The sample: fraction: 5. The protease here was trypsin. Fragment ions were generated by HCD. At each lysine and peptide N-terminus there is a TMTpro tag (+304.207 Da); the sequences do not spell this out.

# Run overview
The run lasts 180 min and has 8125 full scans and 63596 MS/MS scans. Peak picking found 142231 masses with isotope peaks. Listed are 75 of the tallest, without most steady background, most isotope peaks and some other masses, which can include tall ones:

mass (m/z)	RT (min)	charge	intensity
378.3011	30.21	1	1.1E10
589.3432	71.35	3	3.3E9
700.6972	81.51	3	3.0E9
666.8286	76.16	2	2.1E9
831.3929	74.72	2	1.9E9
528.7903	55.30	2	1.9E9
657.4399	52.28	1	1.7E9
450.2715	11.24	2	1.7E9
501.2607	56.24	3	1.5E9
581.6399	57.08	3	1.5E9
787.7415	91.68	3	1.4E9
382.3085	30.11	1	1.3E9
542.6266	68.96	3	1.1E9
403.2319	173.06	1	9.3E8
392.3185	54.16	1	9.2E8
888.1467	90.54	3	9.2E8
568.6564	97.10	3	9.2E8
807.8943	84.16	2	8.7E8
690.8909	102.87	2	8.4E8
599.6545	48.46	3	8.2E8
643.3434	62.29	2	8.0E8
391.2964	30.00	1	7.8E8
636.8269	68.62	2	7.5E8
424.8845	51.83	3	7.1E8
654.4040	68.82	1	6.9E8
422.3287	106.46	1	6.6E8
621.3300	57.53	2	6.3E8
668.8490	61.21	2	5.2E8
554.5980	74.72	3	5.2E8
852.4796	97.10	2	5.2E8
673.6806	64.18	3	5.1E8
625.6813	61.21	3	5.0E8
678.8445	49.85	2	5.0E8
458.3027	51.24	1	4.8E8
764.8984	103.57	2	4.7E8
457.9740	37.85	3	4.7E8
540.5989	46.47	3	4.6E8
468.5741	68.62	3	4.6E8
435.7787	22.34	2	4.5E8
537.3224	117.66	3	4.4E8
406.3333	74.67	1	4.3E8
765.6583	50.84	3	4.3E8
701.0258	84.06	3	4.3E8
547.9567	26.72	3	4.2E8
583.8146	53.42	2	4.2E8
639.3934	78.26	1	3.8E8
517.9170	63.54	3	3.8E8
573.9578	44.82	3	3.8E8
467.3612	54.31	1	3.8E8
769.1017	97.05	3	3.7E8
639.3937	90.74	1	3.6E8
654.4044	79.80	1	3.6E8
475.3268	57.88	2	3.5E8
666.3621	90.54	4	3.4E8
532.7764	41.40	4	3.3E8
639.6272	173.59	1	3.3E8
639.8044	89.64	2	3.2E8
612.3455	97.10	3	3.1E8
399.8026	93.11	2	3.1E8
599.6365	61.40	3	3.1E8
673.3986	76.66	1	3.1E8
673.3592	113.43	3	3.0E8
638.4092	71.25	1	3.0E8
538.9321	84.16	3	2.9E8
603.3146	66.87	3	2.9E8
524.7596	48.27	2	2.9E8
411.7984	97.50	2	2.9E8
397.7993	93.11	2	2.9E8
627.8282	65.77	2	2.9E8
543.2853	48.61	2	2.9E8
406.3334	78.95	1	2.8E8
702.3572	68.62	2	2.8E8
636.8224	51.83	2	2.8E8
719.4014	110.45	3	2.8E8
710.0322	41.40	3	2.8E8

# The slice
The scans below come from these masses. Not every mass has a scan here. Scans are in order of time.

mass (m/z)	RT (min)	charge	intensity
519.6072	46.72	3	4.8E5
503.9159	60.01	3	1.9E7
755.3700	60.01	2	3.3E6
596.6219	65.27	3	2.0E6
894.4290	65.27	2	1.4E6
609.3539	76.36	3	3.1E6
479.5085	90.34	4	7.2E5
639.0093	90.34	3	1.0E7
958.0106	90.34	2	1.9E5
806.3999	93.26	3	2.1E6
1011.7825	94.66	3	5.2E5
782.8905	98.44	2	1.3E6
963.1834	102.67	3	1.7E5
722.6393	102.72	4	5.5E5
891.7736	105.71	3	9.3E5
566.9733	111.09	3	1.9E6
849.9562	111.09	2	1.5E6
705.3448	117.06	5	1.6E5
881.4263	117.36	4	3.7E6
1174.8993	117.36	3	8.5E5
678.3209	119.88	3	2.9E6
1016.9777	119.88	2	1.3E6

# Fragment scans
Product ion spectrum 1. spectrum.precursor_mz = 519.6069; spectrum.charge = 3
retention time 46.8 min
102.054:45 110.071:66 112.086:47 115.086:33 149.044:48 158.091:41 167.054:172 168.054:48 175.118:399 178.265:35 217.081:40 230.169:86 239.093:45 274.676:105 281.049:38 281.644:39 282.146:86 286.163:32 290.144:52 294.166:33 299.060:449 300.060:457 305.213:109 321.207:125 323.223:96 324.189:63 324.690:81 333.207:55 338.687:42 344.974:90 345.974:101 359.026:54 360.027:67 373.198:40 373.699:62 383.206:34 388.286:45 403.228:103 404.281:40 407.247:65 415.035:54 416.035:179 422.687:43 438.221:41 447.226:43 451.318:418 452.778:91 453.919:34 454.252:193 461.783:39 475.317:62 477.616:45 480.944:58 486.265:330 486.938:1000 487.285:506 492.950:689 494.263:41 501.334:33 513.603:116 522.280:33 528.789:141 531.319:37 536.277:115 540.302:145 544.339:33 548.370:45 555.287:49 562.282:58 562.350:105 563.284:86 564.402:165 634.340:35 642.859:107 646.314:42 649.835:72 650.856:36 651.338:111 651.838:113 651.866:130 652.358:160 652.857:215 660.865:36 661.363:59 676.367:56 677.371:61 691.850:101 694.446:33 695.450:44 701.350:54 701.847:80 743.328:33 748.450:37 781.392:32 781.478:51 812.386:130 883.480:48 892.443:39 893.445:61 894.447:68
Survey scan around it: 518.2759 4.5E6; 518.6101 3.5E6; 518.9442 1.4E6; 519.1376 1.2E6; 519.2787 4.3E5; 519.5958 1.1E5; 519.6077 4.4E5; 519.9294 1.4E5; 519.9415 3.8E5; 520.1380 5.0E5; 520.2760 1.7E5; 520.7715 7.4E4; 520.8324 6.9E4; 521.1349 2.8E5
Peptide call: VASVSRS[Phospho]PVDR
P(correct): 99%
Explained peaks:
b(7)-H3PO4 2+ 487.285
y(1) 175.118
y(4) 486.265
parent-H2O 3+ 513.603
b(7) 2+ 536.277
cleaved tag 305.213
b(10)-H3PO4 2+ 642.859
b(3) 562.350
b(10) 2+ 691.850
b(6) 2+ 452.778
b(2) 475.317
y(2) 290.144
y(5)-H3PO4 555.287
immonium R-NH3 112.086
y(1)-NH3 158.091
b(1) 404.281
b(5) 748.450
b(9) 2+ 634.340
b(3)-H2O 544.339

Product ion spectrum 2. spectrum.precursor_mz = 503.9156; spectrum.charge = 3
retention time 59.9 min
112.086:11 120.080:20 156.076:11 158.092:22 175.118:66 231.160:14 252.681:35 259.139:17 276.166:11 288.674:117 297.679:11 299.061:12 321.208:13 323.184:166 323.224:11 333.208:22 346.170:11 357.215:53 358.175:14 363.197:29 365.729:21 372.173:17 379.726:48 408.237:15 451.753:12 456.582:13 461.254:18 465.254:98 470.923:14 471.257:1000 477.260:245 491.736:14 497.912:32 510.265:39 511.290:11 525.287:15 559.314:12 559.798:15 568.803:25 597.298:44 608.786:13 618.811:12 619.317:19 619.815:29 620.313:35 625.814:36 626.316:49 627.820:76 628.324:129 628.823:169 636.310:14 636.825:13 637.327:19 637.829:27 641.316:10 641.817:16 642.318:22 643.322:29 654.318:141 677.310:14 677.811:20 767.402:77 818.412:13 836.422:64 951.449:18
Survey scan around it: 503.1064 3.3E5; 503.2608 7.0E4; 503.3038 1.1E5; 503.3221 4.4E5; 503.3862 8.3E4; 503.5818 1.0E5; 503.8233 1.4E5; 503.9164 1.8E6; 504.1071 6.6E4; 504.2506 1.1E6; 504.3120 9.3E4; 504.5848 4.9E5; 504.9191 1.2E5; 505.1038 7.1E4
Peptide call: RDS[Phospho]LGSFSTR
P(correct): 99%
Explained peaks:
parent-H3PO4 3+ 471.257
b(3)-H3PO4 2+ 323.184
y(6) 654.318
b(2) 2+ 288.674
y(7) 767.402
y(1) 175.118
y(8)-H3PO4 836.422
b(4)-H3PO4 2+ 379.726
y(5) 597.298
y(4) 510.265
parent-H2O 3+ 497.912
y(3) 363.197
b(8)-H3PO4 2+ 568.803
y(1)-NH3 158.092
immonium F 120.080
y(9)-H3PO4 951.449
b(3) 2+ 372.173
y(2)-NH3 259.139
b(5)-H3PO4 2+ 408.237
b(7)-H3PO4 2+ 525.287
y(6)-H2O 636.310
b(6)-H2O 2+ 491.736
b(1) 2+ 231.160
b(8)-H2O 2+ 608.786
b(2)-NH3 559.314
b(6)-H3PO4 2+ 451.753
y(3)-NH3 346.170
immonium R-NH3 112.086
y(2) 276.166

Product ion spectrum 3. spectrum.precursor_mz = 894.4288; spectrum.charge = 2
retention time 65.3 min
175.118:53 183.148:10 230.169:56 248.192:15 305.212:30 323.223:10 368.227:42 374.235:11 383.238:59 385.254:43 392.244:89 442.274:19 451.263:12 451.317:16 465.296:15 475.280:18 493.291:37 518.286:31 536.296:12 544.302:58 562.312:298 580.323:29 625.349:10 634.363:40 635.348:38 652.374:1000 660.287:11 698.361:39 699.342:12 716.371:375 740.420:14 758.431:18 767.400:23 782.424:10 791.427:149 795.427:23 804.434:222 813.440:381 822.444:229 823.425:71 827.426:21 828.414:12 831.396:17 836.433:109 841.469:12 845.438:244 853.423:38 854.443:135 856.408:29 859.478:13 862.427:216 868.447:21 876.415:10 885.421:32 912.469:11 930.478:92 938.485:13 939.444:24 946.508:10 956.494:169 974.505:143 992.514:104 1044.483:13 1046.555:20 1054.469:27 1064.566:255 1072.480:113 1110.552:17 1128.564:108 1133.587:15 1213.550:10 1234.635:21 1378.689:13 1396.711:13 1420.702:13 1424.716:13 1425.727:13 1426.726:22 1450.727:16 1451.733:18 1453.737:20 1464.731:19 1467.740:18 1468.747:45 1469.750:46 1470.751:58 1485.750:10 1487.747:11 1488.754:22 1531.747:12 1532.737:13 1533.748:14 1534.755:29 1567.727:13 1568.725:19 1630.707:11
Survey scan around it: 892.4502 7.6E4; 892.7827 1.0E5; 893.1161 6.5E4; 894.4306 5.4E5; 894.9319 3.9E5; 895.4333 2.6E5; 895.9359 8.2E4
Peptide call: STS[Phospho]PVTDPSM[Oxidation]PIR
P(correct): 99%
Explained peaks:
y(6)-CH4SO 652.374
y(6) 716.371
b(3)-H3PO4 562.312
y(10)-CH4SO 1064.566
parent-H3PO4 2+ 845.438
parent-CH4SO 2+ 862.427
b(7)-H3PO4 974.505
b(7) 1072.480
y(10) 1128.564
b(1) 392.244
y(1) 175.118
y(3) 385.254
y(3)-NH3 368.227
y(6)-H2O 698.361
b(2) 493.291
parent-H2O 2+ 885.421
cleaved tag 305.212
b(5) 856.408
b(7)-H2O 1054.469
b(6)-H2O 939.444
y(7)-CH4SO 767.400
y(8)-CH4SO 868.447
b(5)-H3PO4 758.431
b(2)-H2O 475.280
y(7) 831.396
y(10)-H2O 1110.552
a(2) 465.296
b(6)-H3PO4 859.478
a(7) 1044.483
a(5) 828.414
y(6)-NH3 699.342
b(3) 660.287

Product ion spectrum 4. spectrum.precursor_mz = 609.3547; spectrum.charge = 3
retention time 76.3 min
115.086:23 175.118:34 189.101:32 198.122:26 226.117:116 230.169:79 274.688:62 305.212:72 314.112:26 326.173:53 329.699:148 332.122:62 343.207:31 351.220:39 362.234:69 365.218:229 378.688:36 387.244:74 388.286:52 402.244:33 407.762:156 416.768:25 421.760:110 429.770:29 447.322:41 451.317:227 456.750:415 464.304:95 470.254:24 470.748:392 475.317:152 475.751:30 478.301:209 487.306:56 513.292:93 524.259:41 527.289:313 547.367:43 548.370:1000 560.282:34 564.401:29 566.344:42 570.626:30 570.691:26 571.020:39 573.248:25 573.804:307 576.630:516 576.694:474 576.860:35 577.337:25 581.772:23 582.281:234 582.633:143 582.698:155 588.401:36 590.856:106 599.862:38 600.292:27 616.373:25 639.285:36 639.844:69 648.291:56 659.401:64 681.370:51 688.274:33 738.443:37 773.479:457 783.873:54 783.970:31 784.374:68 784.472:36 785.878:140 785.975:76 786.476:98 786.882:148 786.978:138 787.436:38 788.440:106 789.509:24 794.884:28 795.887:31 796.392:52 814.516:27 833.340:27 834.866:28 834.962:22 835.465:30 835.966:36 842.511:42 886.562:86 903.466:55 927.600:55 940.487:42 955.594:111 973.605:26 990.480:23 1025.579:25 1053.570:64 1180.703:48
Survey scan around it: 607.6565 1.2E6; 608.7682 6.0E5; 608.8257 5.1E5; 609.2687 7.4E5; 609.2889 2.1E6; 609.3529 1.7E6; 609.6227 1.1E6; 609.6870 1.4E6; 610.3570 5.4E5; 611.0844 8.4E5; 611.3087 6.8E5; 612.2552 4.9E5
Peptide call: RQS[Phospho]AILPQPK
P(correct): 98%
Explained peaks:
y(2) 548.370
parent-H3PO4 3+ 576.694
y(4) 773.479
b(5) 2+ 470.748
b(6) 2+ 527.289
b(4)-H3PO4 2+ 365.218
y(1) 451.317
b(6)-H3PO4 2+ 478.301
b(3)-H3PO4 2+ 329.699
int PQ 226.117
b(6)-H3PO4 955.594
b(5)-H3PO4 2+ 421.760
b(8)-H3PO4 2+ 590.856
y(5) 886.562
y(4) 2+ 387.244
cleaved tag 305.212
b(8) 2+ 639.844
y(3)-NH3 659.401
b(6) 1053.570
y(2) 2+ 274.688
b(8)-H3PO4 1180.703
b(5) 940.487
b(5)-H3PO4 842.511
b(3) 2+ 378.688
int PQ-CO 198.122
a(6) 1025.579

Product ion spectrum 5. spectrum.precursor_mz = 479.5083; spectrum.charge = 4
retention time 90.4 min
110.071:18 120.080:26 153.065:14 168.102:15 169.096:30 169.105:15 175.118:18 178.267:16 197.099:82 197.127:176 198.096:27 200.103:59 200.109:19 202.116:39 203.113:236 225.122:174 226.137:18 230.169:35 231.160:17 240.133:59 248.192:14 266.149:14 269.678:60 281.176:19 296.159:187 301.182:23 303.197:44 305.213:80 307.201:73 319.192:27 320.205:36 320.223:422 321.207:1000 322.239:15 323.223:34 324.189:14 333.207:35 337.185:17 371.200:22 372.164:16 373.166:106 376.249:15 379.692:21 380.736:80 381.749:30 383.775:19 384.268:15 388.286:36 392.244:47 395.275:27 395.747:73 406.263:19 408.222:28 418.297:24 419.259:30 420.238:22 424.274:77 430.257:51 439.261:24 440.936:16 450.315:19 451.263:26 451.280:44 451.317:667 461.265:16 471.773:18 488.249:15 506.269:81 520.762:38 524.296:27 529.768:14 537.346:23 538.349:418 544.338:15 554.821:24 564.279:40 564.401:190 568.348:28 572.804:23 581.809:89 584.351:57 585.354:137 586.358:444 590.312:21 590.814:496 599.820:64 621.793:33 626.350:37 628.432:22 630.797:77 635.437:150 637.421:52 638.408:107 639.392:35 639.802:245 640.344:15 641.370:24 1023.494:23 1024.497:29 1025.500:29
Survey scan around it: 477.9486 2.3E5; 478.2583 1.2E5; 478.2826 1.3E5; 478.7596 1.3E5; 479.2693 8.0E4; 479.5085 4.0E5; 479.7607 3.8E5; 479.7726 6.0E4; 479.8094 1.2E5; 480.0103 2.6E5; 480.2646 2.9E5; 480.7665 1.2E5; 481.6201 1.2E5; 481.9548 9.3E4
Peptide call: RIS[Phospho]FSTSDVSK
P(correct): 90%
Explained peaks:
y(1) 451.317
b(8)-H3PO4 2+ 590.814
y(2) 538.349
b(8) 2+ 639.802
cleaved tag 305.213
b(8)-H2O 2+ 630.797
b(4)-H3PO4 2+ 395.747
y(2) 2+ 269.678
y(3) 637.421
immonium F 120.080
b(5)-H3PO4 2+ 439.261
b(3) 2+ 371.200
y(5) 2+ 420.238
b(1) 2+ 231.160
b(5) 2+ 488.249
b(9)-H3PO4 2+ 640.344
b(6)-H2O 2+ 529.768

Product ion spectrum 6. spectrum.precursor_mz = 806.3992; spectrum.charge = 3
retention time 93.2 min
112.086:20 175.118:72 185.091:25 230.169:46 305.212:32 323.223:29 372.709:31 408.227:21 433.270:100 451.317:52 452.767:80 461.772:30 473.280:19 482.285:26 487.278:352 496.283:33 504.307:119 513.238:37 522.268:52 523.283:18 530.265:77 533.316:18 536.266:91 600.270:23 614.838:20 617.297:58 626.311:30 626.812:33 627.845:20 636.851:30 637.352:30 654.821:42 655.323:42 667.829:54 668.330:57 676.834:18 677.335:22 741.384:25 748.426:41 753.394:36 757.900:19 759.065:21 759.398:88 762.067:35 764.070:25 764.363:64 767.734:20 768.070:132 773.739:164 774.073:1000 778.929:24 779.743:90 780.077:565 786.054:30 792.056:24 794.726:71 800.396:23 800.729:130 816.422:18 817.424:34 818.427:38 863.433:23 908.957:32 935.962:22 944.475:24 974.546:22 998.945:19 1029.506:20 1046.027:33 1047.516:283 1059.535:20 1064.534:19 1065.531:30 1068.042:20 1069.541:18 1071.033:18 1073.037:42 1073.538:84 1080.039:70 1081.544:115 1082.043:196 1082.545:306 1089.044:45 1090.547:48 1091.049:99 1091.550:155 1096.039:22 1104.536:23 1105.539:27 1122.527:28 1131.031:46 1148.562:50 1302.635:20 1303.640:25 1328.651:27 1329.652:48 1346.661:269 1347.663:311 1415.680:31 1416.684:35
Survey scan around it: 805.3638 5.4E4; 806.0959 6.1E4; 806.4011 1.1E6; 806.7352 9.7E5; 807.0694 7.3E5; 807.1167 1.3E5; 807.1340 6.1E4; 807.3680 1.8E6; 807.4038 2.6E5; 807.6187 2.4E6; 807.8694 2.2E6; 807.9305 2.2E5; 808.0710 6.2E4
Peptide call: QAPFRS[Phospho]PTTPSVFSPSGNR
P(correct): 99%
Explained peaks:
b(2)-NH3 487.278
y(13) M+1 1347.663
y(10) 1047.516
y(13) 1346.661
parent-H3PO4 3+ 773.739
parent-NH3 3+ 800.729
b(2) 504.307
b(1) 433.270
b(6) 2+ 536.266
b(5) 2+ 452.767
y(5) 530.265
y(1) 175.118
y(7) 764.363
y(6) 617.297
y(11) 1148.562
b(4) 748.426
y(5)-NH3 513.238
y(14)-H3PO4 M+1 1416.684
b(8)-H2O 2+ M+1 626.812
cleaved tag 305.212
y(14)-H3PO4 1415.680
b(9)-H3PO4 2+ M+1 637.352
b(8)-H2O 2+ 626.311
b(9)-H3PO4 2+ 636.851
y(13)-H2O 1328.651
y(6)-NH3 600.270
y(8) 863.433
parent-H2O 3+ 800.396
b(9)-H2O 2+ M+1 677.335
immonium R-NH3 112.086
y(10)-H2O 1029.506
b(9)-H2O 2+ 676.834

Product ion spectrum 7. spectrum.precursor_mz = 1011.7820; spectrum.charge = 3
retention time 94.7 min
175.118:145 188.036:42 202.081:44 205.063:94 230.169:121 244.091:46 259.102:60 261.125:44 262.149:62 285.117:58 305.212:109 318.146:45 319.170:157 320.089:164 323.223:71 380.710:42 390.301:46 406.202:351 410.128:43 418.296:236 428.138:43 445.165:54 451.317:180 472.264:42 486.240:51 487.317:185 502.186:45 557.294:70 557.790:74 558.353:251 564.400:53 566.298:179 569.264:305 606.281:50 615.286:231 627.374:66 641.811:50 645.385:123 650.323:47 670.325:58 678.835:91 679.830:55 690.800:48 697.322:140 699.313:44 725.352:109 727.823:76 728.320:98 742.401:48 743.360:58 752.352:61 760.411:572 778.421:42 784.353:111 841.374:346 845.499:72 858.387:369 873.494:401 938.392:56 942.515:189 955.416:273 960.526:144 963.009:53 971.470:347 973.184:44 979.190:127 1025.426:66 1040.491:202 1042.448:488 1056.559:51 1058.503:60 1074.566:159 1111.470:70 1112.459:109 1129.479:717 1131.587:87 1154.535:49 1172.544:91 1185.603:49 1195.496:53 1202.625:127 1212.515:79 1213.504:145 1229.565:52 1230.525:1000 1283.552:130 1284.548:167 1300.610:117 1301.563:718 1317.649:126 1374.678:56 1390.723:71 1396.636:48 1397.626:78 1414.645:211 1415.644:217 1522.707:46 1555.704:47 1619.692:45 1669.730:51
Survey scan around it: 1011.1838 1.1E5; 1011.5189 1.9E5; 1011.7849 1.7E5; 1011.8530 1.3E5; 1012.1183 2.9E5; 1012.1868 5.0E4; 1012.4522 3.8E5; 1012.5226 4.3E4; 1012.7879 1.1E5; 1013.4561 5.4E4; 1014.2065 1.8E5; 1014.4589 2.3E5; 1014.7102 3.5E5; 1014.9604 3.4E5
Peptide call: LS[Phospho]ASDLSNGADGM[Oxidation]LATSSNGSQYSGSR
P(correct): 98%
Explained peaks:
y(12) 1230.525
y(13) 1301.563
y(11) 1129.479
b(5)-H3PO4 760.411
y(10) 1042.448
b(6)-H3PO4 873.494
b(5) 858.387
y(4) 406.202
b(6) 971.470
y(8) 841.374
y(5) 569.264
y(9) 955.416
b(3)-H3PO4 558.353
b(1) 418.296
y(14) M+1 1415.644
y(14) 1414.645
b(7)-H2O 1040.491
b(2)-H3PO4 487.317
y(13)-H2O M+1 1284.548
int DGM[Oxidation] 320.089
b(8)-H3PO4 1074.566
y(3) 319.170
y(1) 175.118
y(12)-NH3 1213.504
b(7)-H3PO4 960.526
y(6) 697.322
y(13)-H2O 1283.552
b(10)-H3PO4 1202.625
b(11)-H3PO4 1317.649
b(4)-H3PO4 645.385
b(10) 1300.610
y(7) 784.353
y(11)-NH3 1112.459
cleaved tag 305.212
b(4)-H2O 725.352
int GM[Oxidation] 205.063
b(8) 1172.544
b(9)-H3PO4 1131.587
y(12)-H2O 1212.515
b(11)-H2O 1397.626
a(2) 557.294
y(11)-H2O 1111.470
y(10)-NH3 1025.426
y(2) 262.149
int SNG 259.102
b(7) 1058.503
b(4) 743.360
b(12)-H3PO4 1374.678
y(9)-NH3 938.392
b(9) 1229.565
y(17)-CH4SO 1669.730
b(8)-H2O 1154.535
y(14)-H2O 1396.636
a(1) 390.301
int GAD 244.091
int GM[Oxidation]L 318.146
b(13) 1619.692
int M[Oxidation]L 261.125
int SN 202.081
y(14)-NH3 2+ 699.313

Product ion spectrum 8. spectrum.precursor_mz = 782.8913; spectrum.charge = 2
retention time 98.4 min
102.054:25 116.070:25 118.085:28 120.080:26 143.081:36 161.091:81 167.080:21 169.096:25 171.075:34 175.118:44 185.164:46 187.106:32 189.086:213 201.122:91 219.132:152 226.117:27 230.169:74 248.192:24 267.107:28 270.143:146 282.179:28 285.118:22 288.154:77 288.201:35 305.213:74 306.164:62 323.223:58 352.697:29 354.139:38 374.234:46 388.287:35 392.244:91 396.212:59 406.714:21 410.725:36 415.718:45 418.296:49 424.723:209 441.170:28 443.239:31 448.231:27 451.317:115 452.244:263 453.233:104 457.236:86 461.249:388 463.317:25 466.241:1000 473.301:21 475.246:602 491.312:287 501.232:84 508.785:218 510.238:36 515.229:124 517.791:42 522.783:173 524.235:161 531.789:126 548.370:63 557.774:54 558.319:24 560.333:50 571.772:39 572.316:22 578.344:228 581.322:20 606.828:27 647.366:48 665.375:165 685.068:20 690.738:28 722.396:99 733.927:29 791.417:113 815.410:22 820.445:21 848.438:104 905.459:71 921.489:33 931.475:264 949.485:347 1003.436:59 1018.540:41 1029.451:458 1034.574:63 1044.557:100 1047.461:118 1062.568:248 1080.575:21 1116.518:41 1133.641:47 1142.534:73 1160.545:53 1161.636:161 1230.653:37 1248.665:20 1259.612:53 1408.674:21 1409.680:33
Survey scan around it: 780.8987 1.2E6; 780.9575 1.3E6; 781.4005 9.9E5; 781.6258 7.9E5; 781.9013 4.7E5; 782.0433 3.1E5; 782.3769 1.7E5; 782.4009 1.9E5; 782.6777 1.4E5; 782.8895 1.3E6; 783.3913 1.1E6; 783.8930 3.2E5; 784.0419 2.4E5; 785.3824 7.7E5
Peptide call: SVSSGS[Phospho]GTLVSTV
P(correct): 98%
Explained peaks:
b(8)-H2O 1029.451
b(8)-H3PO4 949.485
b(2) 491.312
b(9)-H3PO4 1062.568
b(3) 578.344
b(4) 665.375
b(10)-H3PO4 1161.636
y(2) 219.132
b(8) 1047.461
b(6)-H3PO4 791.417
b(7)-H3PO4 848.438
b(5) 722.396
y(2)-H2O 201.122
b(1) 392.244
y(3)-H2O 288.154
cleaved tag 305.213
b(9)-H2O 1142.534
y(3) 306.164
b(9) 1160.545
b(10) 1259.612
b(3)-H2O 560.333
b(4)-H2O 647.366
y(1) 118.085
a(2) 463.317
b(2)-H2O 473.301
b(11)-H3PO4 1248.665

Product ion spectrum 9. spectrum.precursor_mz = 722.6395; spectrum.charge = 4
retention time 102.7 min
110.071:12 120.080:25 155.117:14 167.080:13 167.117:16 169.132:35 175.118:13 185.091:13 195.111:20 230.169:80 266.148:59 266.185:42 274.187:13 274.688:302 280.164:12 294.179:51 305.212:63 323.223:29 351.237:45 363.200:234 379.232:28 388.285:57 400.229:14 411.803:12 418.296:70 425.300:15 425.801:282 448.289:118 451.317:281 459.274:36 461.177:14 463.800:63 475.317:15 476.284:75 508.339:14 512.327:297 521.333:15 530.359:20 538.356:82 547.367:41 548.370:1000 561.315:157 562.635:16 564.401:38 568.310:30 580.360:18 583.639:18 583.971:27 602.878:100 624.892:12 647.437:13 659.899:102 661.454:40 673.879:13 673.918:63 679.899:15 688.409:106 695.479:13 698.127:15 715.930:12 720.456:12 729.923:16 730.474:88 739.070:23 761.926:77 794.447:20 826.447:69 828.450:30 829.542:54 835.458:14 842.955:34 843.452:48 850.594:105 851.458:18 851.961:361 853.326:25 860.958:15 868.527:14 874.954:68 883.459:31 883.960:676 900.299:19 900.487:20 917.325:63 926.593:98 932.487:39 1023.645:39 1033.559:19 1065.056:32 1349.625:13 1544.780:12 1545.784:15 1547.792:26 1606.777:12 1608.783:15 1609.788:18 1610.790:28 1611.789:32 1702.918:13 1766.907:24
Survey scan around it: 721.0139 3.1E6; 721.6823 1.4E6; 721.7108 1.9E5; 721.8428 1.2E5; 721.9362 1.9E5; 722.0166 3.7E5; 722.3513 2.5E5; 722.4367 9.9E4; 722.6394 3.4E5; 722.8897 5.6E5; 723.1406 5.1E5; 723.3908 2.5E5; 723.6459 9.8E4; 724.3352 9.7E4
Peptide call: LKPQENGM[Oxidation]EDPPVS[Phospho]LPK
P(correct): 99%
Explained peaks:
y(2) 548.370
b(10) 2+ 883.960
y(2) 2+ 274.688
y(7)-H3PO4 2+ 512.327
b(2) 2+ 425.801
y(1) 451.317
y(7) 2+ 561.315
b(7) 2+ 688.409
b(2) 850.594
b(6) 2+ 659.899
b(5) 2+ 602.878
y(6)-H3PO4 926.593
y(4)-H3PO4 730.474
b(4) 2+ 538.356
b(8) 2+ 761.926
b(1) 418.296
b(9) 2+ 826.447
b(10)-H2O 2+ 874.954
cleaved tag 305.212
y(6)-H3PO4 2+ 463.800
y(5)-H3PO4 829.542
int PPV 294.179
y(3) 661.454
y(7)-H3PO4 1023.645
b(11) 2+ 932.487
b(14)-H3PO4 2+ 1065.056
y(4) 828.450
b(10) 1766.907
y(2)-H2O 530.359
int PP 195.111
int PP-CO 167.117
b(7)-NH3 2+ 679.899
int PPVS[Phospho] 461.177
b(10)-CH4SO 1702.918

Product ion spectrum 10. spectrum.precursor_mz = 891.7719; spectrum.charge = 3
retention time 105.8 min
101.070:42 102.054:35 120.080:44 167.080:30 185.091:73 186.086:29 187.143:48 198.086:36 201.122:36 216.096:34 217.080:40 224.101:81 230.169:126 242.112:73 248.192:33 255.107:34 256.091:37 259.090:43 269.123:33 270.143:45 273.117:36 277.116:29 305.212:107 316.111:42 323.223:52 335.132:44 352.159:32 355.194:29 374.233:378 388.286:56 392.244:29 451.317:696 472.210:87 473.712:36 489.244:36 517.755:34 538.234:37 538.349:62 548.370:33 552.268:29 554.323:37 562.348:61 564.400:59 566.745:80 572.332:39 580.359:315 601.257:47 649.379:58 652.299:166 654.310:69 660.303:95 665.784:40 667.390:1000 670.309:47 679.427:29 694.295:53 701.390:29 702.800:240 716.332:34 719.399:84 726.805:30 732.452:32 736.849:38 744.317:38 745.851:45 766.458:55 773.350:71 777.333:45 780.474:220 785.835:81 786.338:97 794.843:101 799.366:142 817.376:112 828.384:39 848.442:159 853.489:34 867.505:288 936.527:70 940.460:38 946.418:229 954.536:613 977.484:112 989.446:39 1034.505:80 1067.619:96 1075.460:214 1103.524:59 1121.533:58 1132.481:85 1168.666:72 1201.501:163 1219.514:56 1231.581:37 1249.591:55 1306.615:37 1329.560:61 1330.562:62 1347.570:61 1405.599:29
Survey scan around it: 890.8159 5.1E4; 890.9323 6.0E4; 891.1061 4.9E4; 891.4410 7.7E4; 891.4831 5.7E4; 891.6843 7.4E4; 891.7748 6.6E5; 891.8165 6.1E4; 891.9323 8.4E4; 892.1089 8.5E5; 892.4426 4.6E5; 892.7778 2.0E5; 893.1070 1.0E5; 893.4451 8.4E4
Peptide call: S[Phospho]PTFEEGSQGTTISSLSEK
P(correct): 99%
Explained peaks:
y(3) 667.390
y(1) 451.317
y(6) 954.536
y(2) 580.359
y(5) 867.505
b(5) 946.418
y(4) 780.474
b(6) 1075.460
b(3)-H2O 652.299
b(8)-H2O 1201.501
b(5)-H3PO4 848.442
b(4)-H2O 799.366
b(6)-H3PO4 977.484
b(4) 817.376
cleaved tag 305.212
y(7) 1067.619
b(1) 472.210
b(7) 1132.481
b(4)-H3PO4 719.399
b(7)-H3PO4 1034.505
y(8) 1168.666
y(6)-H2O 936.527
b(9)-H2O M+1 1330.562
b(9) 1347.570
y(2)-H2O 562.348
b(9)-H2O 1329.560
b(8)-H3PO4 1121.533
y(3)-H2O 649.379
b(8) 1219.514
b(9)-H3PO4 1249.591
b(3) 670.309
immonium F 120.080
int EE 259.090
immonium Q 101.070
int EEG 316.111
int SE 217.080
b(3)-H3PO4 572.332
b(10)-H3PO4 1306.615
int GSQ 273.117
int SQ-H2O 198.086
int IS 201.122
immonium E 102.054
int GSQ-H2O 255.107
int SQ 216.096
int FE 277.116
int QG 186.086

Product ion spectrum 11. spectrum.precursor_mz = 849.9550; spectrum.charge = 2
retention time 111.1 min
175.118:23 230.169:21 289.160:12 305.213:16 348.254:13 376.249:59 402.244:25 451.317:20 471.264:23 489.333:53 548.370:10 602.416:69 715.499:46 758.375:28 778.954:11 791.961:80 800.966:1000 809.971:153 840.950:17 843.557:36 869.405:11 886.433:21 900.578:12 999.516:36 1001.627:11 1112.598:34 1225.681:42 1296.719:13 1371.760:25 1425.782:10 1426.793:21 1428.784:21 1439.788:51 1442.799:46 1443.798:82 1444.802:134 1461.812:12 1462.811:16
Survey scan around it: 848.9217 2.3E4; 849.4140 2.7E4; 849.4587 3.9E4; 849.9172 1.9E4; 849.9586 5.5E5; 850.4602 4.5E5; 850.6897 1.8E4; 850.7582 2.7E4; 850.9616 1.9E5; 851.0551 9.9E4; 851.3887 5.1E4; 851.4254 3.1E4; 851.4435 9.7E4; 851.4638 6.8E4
Peptide call: ALLLQGTES[Phospho]LNR
P(correct): 98%
Explained peaks:
parent-H3PO4 2+ 800.966
b(3) 602.416
b(1) 376.249
b(2) 489.333
b(4) 715.499
y(11)-H3PO4 1225.681
y(9)-H3PO4 999.516
b(5) 843.557
y(10)-H3PO4 1112.598
y(7)-H3PO4 758.375
y(3) 402.244
y(1) 175.118
y(4)-H3PO4 471.264
y(8)-H3PO4 886.433
parent-H2O 2+ 840.950
cleaved tag 305.213
a(1) 348.254
y(2) 289.160
b(6) 900.578
b(7) 1001.627

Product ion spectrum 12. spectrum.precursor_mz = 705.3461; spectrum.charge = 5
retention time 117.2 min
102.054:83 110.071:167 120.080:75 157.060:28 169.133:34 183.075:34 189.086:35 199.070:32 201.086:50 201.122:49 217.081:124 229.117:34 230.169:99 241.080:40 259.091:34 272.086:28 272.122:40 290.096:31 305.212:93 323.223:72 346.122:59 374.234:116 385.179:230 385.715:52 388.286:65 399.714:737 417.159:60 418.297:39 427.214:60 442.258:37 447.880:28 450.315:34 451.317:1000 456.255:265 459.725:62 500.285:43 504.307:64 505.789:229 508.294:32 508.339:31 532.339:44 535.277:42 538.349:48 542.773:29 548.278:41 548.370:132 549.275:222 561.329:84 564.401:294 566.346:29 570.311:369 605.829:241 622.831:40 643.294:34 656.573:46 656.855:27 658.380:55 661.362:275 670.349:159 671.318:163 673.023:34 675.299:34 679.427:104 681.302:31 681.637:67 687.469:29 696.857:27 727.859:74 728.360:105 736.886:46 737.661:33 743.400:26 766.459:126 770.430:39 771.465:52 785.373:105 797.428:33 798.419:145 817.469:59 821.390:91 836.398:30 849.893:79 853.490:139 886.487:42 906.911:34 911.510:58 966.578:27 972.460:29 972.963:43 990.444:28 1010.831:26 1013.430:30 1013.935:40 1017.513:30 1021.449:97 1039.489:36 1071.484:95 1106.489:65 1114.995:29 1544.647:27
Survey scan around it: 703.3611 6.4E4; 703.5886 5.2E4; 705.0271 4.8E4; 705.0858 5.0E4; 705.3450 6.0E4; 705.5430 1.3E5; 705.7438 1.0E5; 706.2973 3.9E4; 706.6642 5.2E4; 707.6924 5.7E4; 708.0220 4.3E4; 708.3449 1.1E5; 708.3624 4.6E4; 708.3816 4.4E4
Peptide call: S[Phospho]PQRPFPM[Oxidation]IDENNDVSEEALSSDIK
P(correct): 90%
Explained peaks:
y(1) 451.317
y(2) 564.401
b(6) 2+ 549.275
b(8) 2+ 671.318
y(5) 853.490
y(4) 766.459
b(10) 2+ 785.373
b(9) 2+ M+1 728.360
y(3) 679.427
b(14) 2+ 1021.449
cleaved tag 305.212
immonium E 102.054
b(11) 2+ 849.893
immonium F 120.080
b(9) 2+ 727.859
b(4) 2+ 427.214
int SEEA 417.159
int SEE 346.122
b(14)-H3PO4 2+ M+1 972.963
b(6)-H3PO4 2+ 500.285
b(12) 2+ 906.911
int SSD 290.096
b(4)-NH3 836.398
b(14)-H3PO4 2+ 972.460
int SSD-H2O 272.086
y(6) 966.578

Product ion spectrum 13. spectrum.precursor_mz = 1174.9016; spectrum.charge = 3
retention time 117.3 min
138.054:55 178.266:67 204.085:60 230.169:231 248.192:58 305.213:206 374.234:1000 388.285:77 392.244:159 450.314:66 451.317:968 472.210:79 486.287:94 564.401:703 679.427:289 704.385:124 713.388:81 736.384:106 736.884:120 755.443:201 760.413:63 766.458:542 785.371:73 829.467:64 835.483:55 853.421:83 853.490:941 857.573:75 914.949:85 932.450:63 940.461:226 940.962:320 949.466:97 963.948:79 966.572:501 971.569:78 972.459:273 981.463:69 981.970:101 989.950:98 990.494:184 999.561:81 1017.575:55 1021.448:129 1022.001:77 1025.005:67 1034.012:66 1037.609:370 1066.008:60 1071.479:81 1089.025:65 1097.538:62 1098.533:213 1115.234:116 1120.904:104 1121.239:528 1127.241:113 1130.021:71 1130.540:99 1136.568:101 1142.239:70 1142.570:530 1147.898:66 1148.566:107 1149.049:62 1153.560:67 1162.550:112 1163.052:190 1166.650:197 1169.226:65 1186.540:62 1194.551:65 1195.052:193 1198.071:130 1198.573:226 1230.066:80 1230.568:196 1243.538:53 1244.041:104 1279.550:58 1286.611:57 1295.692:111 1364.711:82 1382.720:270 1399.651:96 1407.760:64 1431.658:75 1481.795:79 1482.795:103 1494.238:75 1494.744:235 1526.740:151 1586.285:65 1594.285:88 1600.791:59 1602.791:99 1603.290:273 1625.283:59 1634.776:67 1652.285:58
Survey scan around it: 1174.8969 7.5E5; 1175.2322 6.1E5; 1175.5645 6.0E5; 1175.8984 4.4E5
The same neutral mass as scan 12, at another charge and at about the same time. Recurring here: scan 12's b(10) 2+, b(14) 2+, y(1), y(2), y(3), y(4), y(5) and y(6).
Peptide call: S[Phospho]PQRPFPM[Oxidation]IDENNDVSEEALSSDIK
P(correct): 95%
Explained peaks:
y(1) 451.317
y(5) 853.490
y(2) 564.401
y(4) 766.458
y(6) 966.572
y(7) 1037.609
y(3) 679.427
b(14)-H3PO4 2+ 972.459
y(10) 1382.720
cleaved tag 305.213
b(4)-H3PO4 755.443
y(8) 1166.650
b(19)-H3PO4 2+ M+1 1230.568
b(14) 2+ 1021.448
b(10)-H3PO4 2+ M+1 736.884
y(9) 1295.692
b(10)-H3PO4 2+ 736.384
b(18) 2+ M+1 1244.041
y(11) M+1 1482.795
b(13)-H3PO4 2+ 914.949
b(4) 853.421
y(10)-H2O 1364.711
b(6)-H3PO4 999.561
b(19)-H3PO4 2+ 1230.066
b(1) 472.210
y(11) 1481.795
b(15)-H3PO4 2+ 1022.001
b(10) 2+ 785.371
b(17)-H3PO4 2+ 1130.021
parent-H3PO4 3+ 1142.239
parent-CH4SO 3+ 1153.560
b(11)-CH4SO 1634.776
parent-NH3 3+ 1169.226
b(18)-H3PO4 2+ 1194.551
b(6) 1097.538
b(11)-H3PO4 1600.791
b(20)-H3PO4 2+ 1286.611
y(5)-H2O 835.483
b(18) 2+ 1243.538

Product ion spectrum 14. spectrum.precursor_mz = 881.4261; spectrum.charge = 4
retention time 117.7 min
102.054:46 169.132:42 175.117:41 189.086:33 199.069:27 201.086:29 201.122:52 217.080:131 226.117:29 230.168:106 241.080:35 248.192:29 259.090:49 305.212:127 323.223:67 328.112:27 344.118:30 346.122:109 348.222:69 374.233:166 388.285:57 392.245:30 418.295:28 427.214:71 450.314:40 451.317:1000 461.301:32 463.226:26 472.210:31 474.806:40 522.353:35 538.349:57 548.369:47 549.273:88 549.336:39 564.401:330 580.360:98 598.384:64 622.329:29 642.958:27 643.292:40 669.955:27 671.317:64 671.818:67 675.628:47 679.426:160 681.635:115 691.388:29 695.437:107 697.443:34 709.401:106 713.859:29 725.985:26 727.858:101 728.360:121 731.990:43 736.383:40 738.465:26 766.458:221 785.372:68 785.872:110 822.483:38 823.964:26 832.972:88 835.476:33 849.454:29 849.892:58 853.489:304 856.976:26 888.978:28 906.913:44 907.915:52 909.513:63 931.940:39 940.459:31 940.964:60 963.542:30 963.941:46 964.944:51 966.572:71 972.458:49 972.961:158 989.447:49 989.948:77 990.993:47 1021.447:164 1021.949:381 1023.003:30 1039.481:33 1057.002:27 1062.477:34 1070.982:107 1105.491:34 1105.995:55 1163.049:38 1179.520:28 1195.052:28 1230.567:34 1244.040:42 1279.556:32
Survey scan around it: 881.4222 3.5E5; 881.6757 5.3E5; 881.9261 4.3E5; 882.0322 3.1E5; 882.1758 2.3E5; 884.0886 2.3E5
Same neutral mass as scan 13, in a different charge state and at about the same time. The peaks in common include that scan's b(10) 2+, b(14) 2+, y(1), y(2), y(3), y(4), y(5) and y(6).
Peptide call: S[Phospho]PQRPFPM[Oxidation]IDENNDVSEEALSSDIK
P(correct): 98%
Explained peaks:
y(1) 451.317
b(14) 2+ M+1 1021.949
y(2) 564.401
y(5) 853.489
y(4) 766.458
b(14) 2+ 1021.447
y(3) 679.426
int SE 217.080
cleaved tag 305.212
b(9) 2+ M+1 728.360
b(10) 2+ M+1 785.872
int SEE 346.122
b(15) 2+ 1070.982
b(9) 2+ 727.858
b(6) 2+ 549.273
y(6) 966.572
b(4) 2+ 427.214
b(10) 2+ 785.372
b(8) 2+ M+1 671.818
b(8) 2+ 671.317
b(11) 2+ 849.892
b(16)-H2O 2+ M+1 1105.995
int LS 201.122
int EE 259.090
b(14)-H3PO4 2+ 972.458
b(13) 2+ 963.941
immonium E 102.054
b(12) 2+ 906.913
b(10)-H3PO4 2+ 736.383
int EE-H2O 241.080
b(16)-H2O 2+ 1105.491
b(15)-NH3 2+ 1062.477
int SE-CO 189.086
y(5)-H2O 835.476
b(1) 472.210
int NND 344.118
int PQ 226.117
int EA 201.086
b(8)-H3PO4 2+ 622.329
int SEE-H2O 328.112
int SE-H2O 199.069

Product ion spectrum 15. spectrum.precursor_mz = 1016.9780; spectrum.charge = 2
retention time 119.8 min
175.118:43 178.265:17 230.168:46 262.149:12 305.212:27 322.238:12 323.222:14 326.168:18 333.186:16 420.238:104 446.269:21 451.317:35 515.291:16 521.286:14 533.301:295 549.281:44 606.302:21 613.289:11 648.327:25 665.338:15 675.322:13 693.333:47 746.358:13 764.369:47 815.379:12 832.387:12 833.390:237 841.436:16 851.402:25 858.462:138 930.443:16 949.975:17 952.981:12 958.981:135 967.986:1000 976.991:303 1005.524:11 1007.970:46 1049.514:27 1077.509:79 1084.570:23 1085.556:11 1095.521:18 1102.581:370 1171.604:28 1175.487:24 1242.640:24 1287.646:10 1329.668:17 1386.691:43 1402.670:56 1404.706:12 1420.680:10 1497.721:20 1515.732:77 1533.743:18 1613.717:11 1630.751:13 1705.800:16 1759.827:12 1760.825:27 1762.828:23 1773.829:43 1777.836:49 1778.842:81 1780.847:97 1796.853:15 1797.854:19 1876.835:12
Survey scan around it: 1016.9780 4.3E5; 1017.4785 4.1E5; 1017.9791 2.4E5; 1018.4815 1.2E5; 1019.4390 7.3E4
Peptide call: DEGSAS[Phospho]PFPLDSLASR
P(correct): 99%
Explained peaks:
parent-H3PO4 2+ 967.986
y(10) 1102.581
y(5) 533.301
b(6)-H3PO4 833.390
y(8) 858.462
b(1) 420.238
b(8)-H3PO4 1077.509
y(15)-H3PO4 1515.732
b(11)-H3PO4 1402.670
b(4) 693.333
b(5) 764.369
parent-H2O 2+ 1007.970
b(2) 549.281
y(14)-H3PO4 1386.691
y(1) 175.118
y(11)-H3PO4 1171.604
cleaved tag 305.212
y(6) 648.327
y(12)-H3PO4 1242.640
b(8) 1175.487
y(10)-H2O 1084.570
y(4) 446.269
b(3) 606.302
int PLD 326.168
y(13)-H3PO4 1329.668
y(8)-NH3 841.436
y(5)-H2O 515.291
y(3) 333.186
b(7)-H3PO4 930.443
y(13)-H3PO4 2+ 665.338
a(2) 521.286
b(4)-H2O 675.322
b(5)-H2O 746.358
y(2) 262.149
y(9) 1005.524
y(10)-NH3 1085.556
y(15) 1613.717
b(10)-H3PO4 1287.646

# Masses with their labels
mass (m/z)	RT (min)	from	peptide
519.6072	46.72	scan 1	VASVSRS[Phospho]PVDR
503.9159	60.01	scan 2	RDS[Phospho]LGSFSTR
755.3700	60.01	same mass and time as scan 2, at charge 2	RDS[Phospho]LGSFSTR
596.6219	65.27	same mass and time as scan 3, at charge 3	STS[Phospho]PVTDPSM[Oxidation]PIR
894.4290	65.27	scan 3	STS[Phospho]PVTDPSM[Oxidation]PIR
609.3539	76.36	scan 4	RQS[Phospho]AILPQPK
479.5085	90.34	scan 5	RIS[Phospho]FSTSDVSK
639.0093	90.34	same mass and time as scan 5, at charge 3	RIS[Phospho]FSTSDVSK
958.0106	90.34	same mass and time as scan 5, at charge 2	RIS[Phospho]FSTSDVSK
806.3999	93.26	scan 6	QAPFRS[Phospho]PTTPSVFSPSGNR
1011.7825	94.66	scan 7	LS[Phospho]ASDLSNGADGM[Oxidation]LATSSNGSQYSGSR
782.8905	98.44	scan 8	SVSSGS[Phospho]GTLVSTV
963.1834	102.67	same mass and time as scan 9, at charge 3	LKPQENGM[Oxidation]EDPPVS[Phospho]LPK
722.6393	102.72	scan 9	LKPQENGM[Oxidation]EDPPVS[Phospho]LPK
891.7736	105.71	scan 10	S[Phospho]PTFEEGSQGTTISSLSEK
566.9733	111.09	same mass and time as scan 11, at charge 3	ALLLQGTES[Phospho]LNR
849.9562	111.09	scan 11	ALLLQGTES[Phospho]LNR
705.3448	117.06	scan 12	S[Phospho]PQRPFPM[Oxidation]IDENNDVSEEALSSDIK
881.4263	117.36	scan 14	S[Phospho]PQRPFPM[Oxidation]IDENNDVSEEALSSDIK
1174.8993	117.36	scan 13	S[Phospho]PQRPFPM[Oxidation]IDENNDVSEEALSSDIK
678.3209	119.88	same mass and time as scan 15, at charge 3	DEGSAS[Phospho]PFPLDSLASR
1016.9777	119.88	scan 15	DEGSAS[Phospho]PFPLDSLASR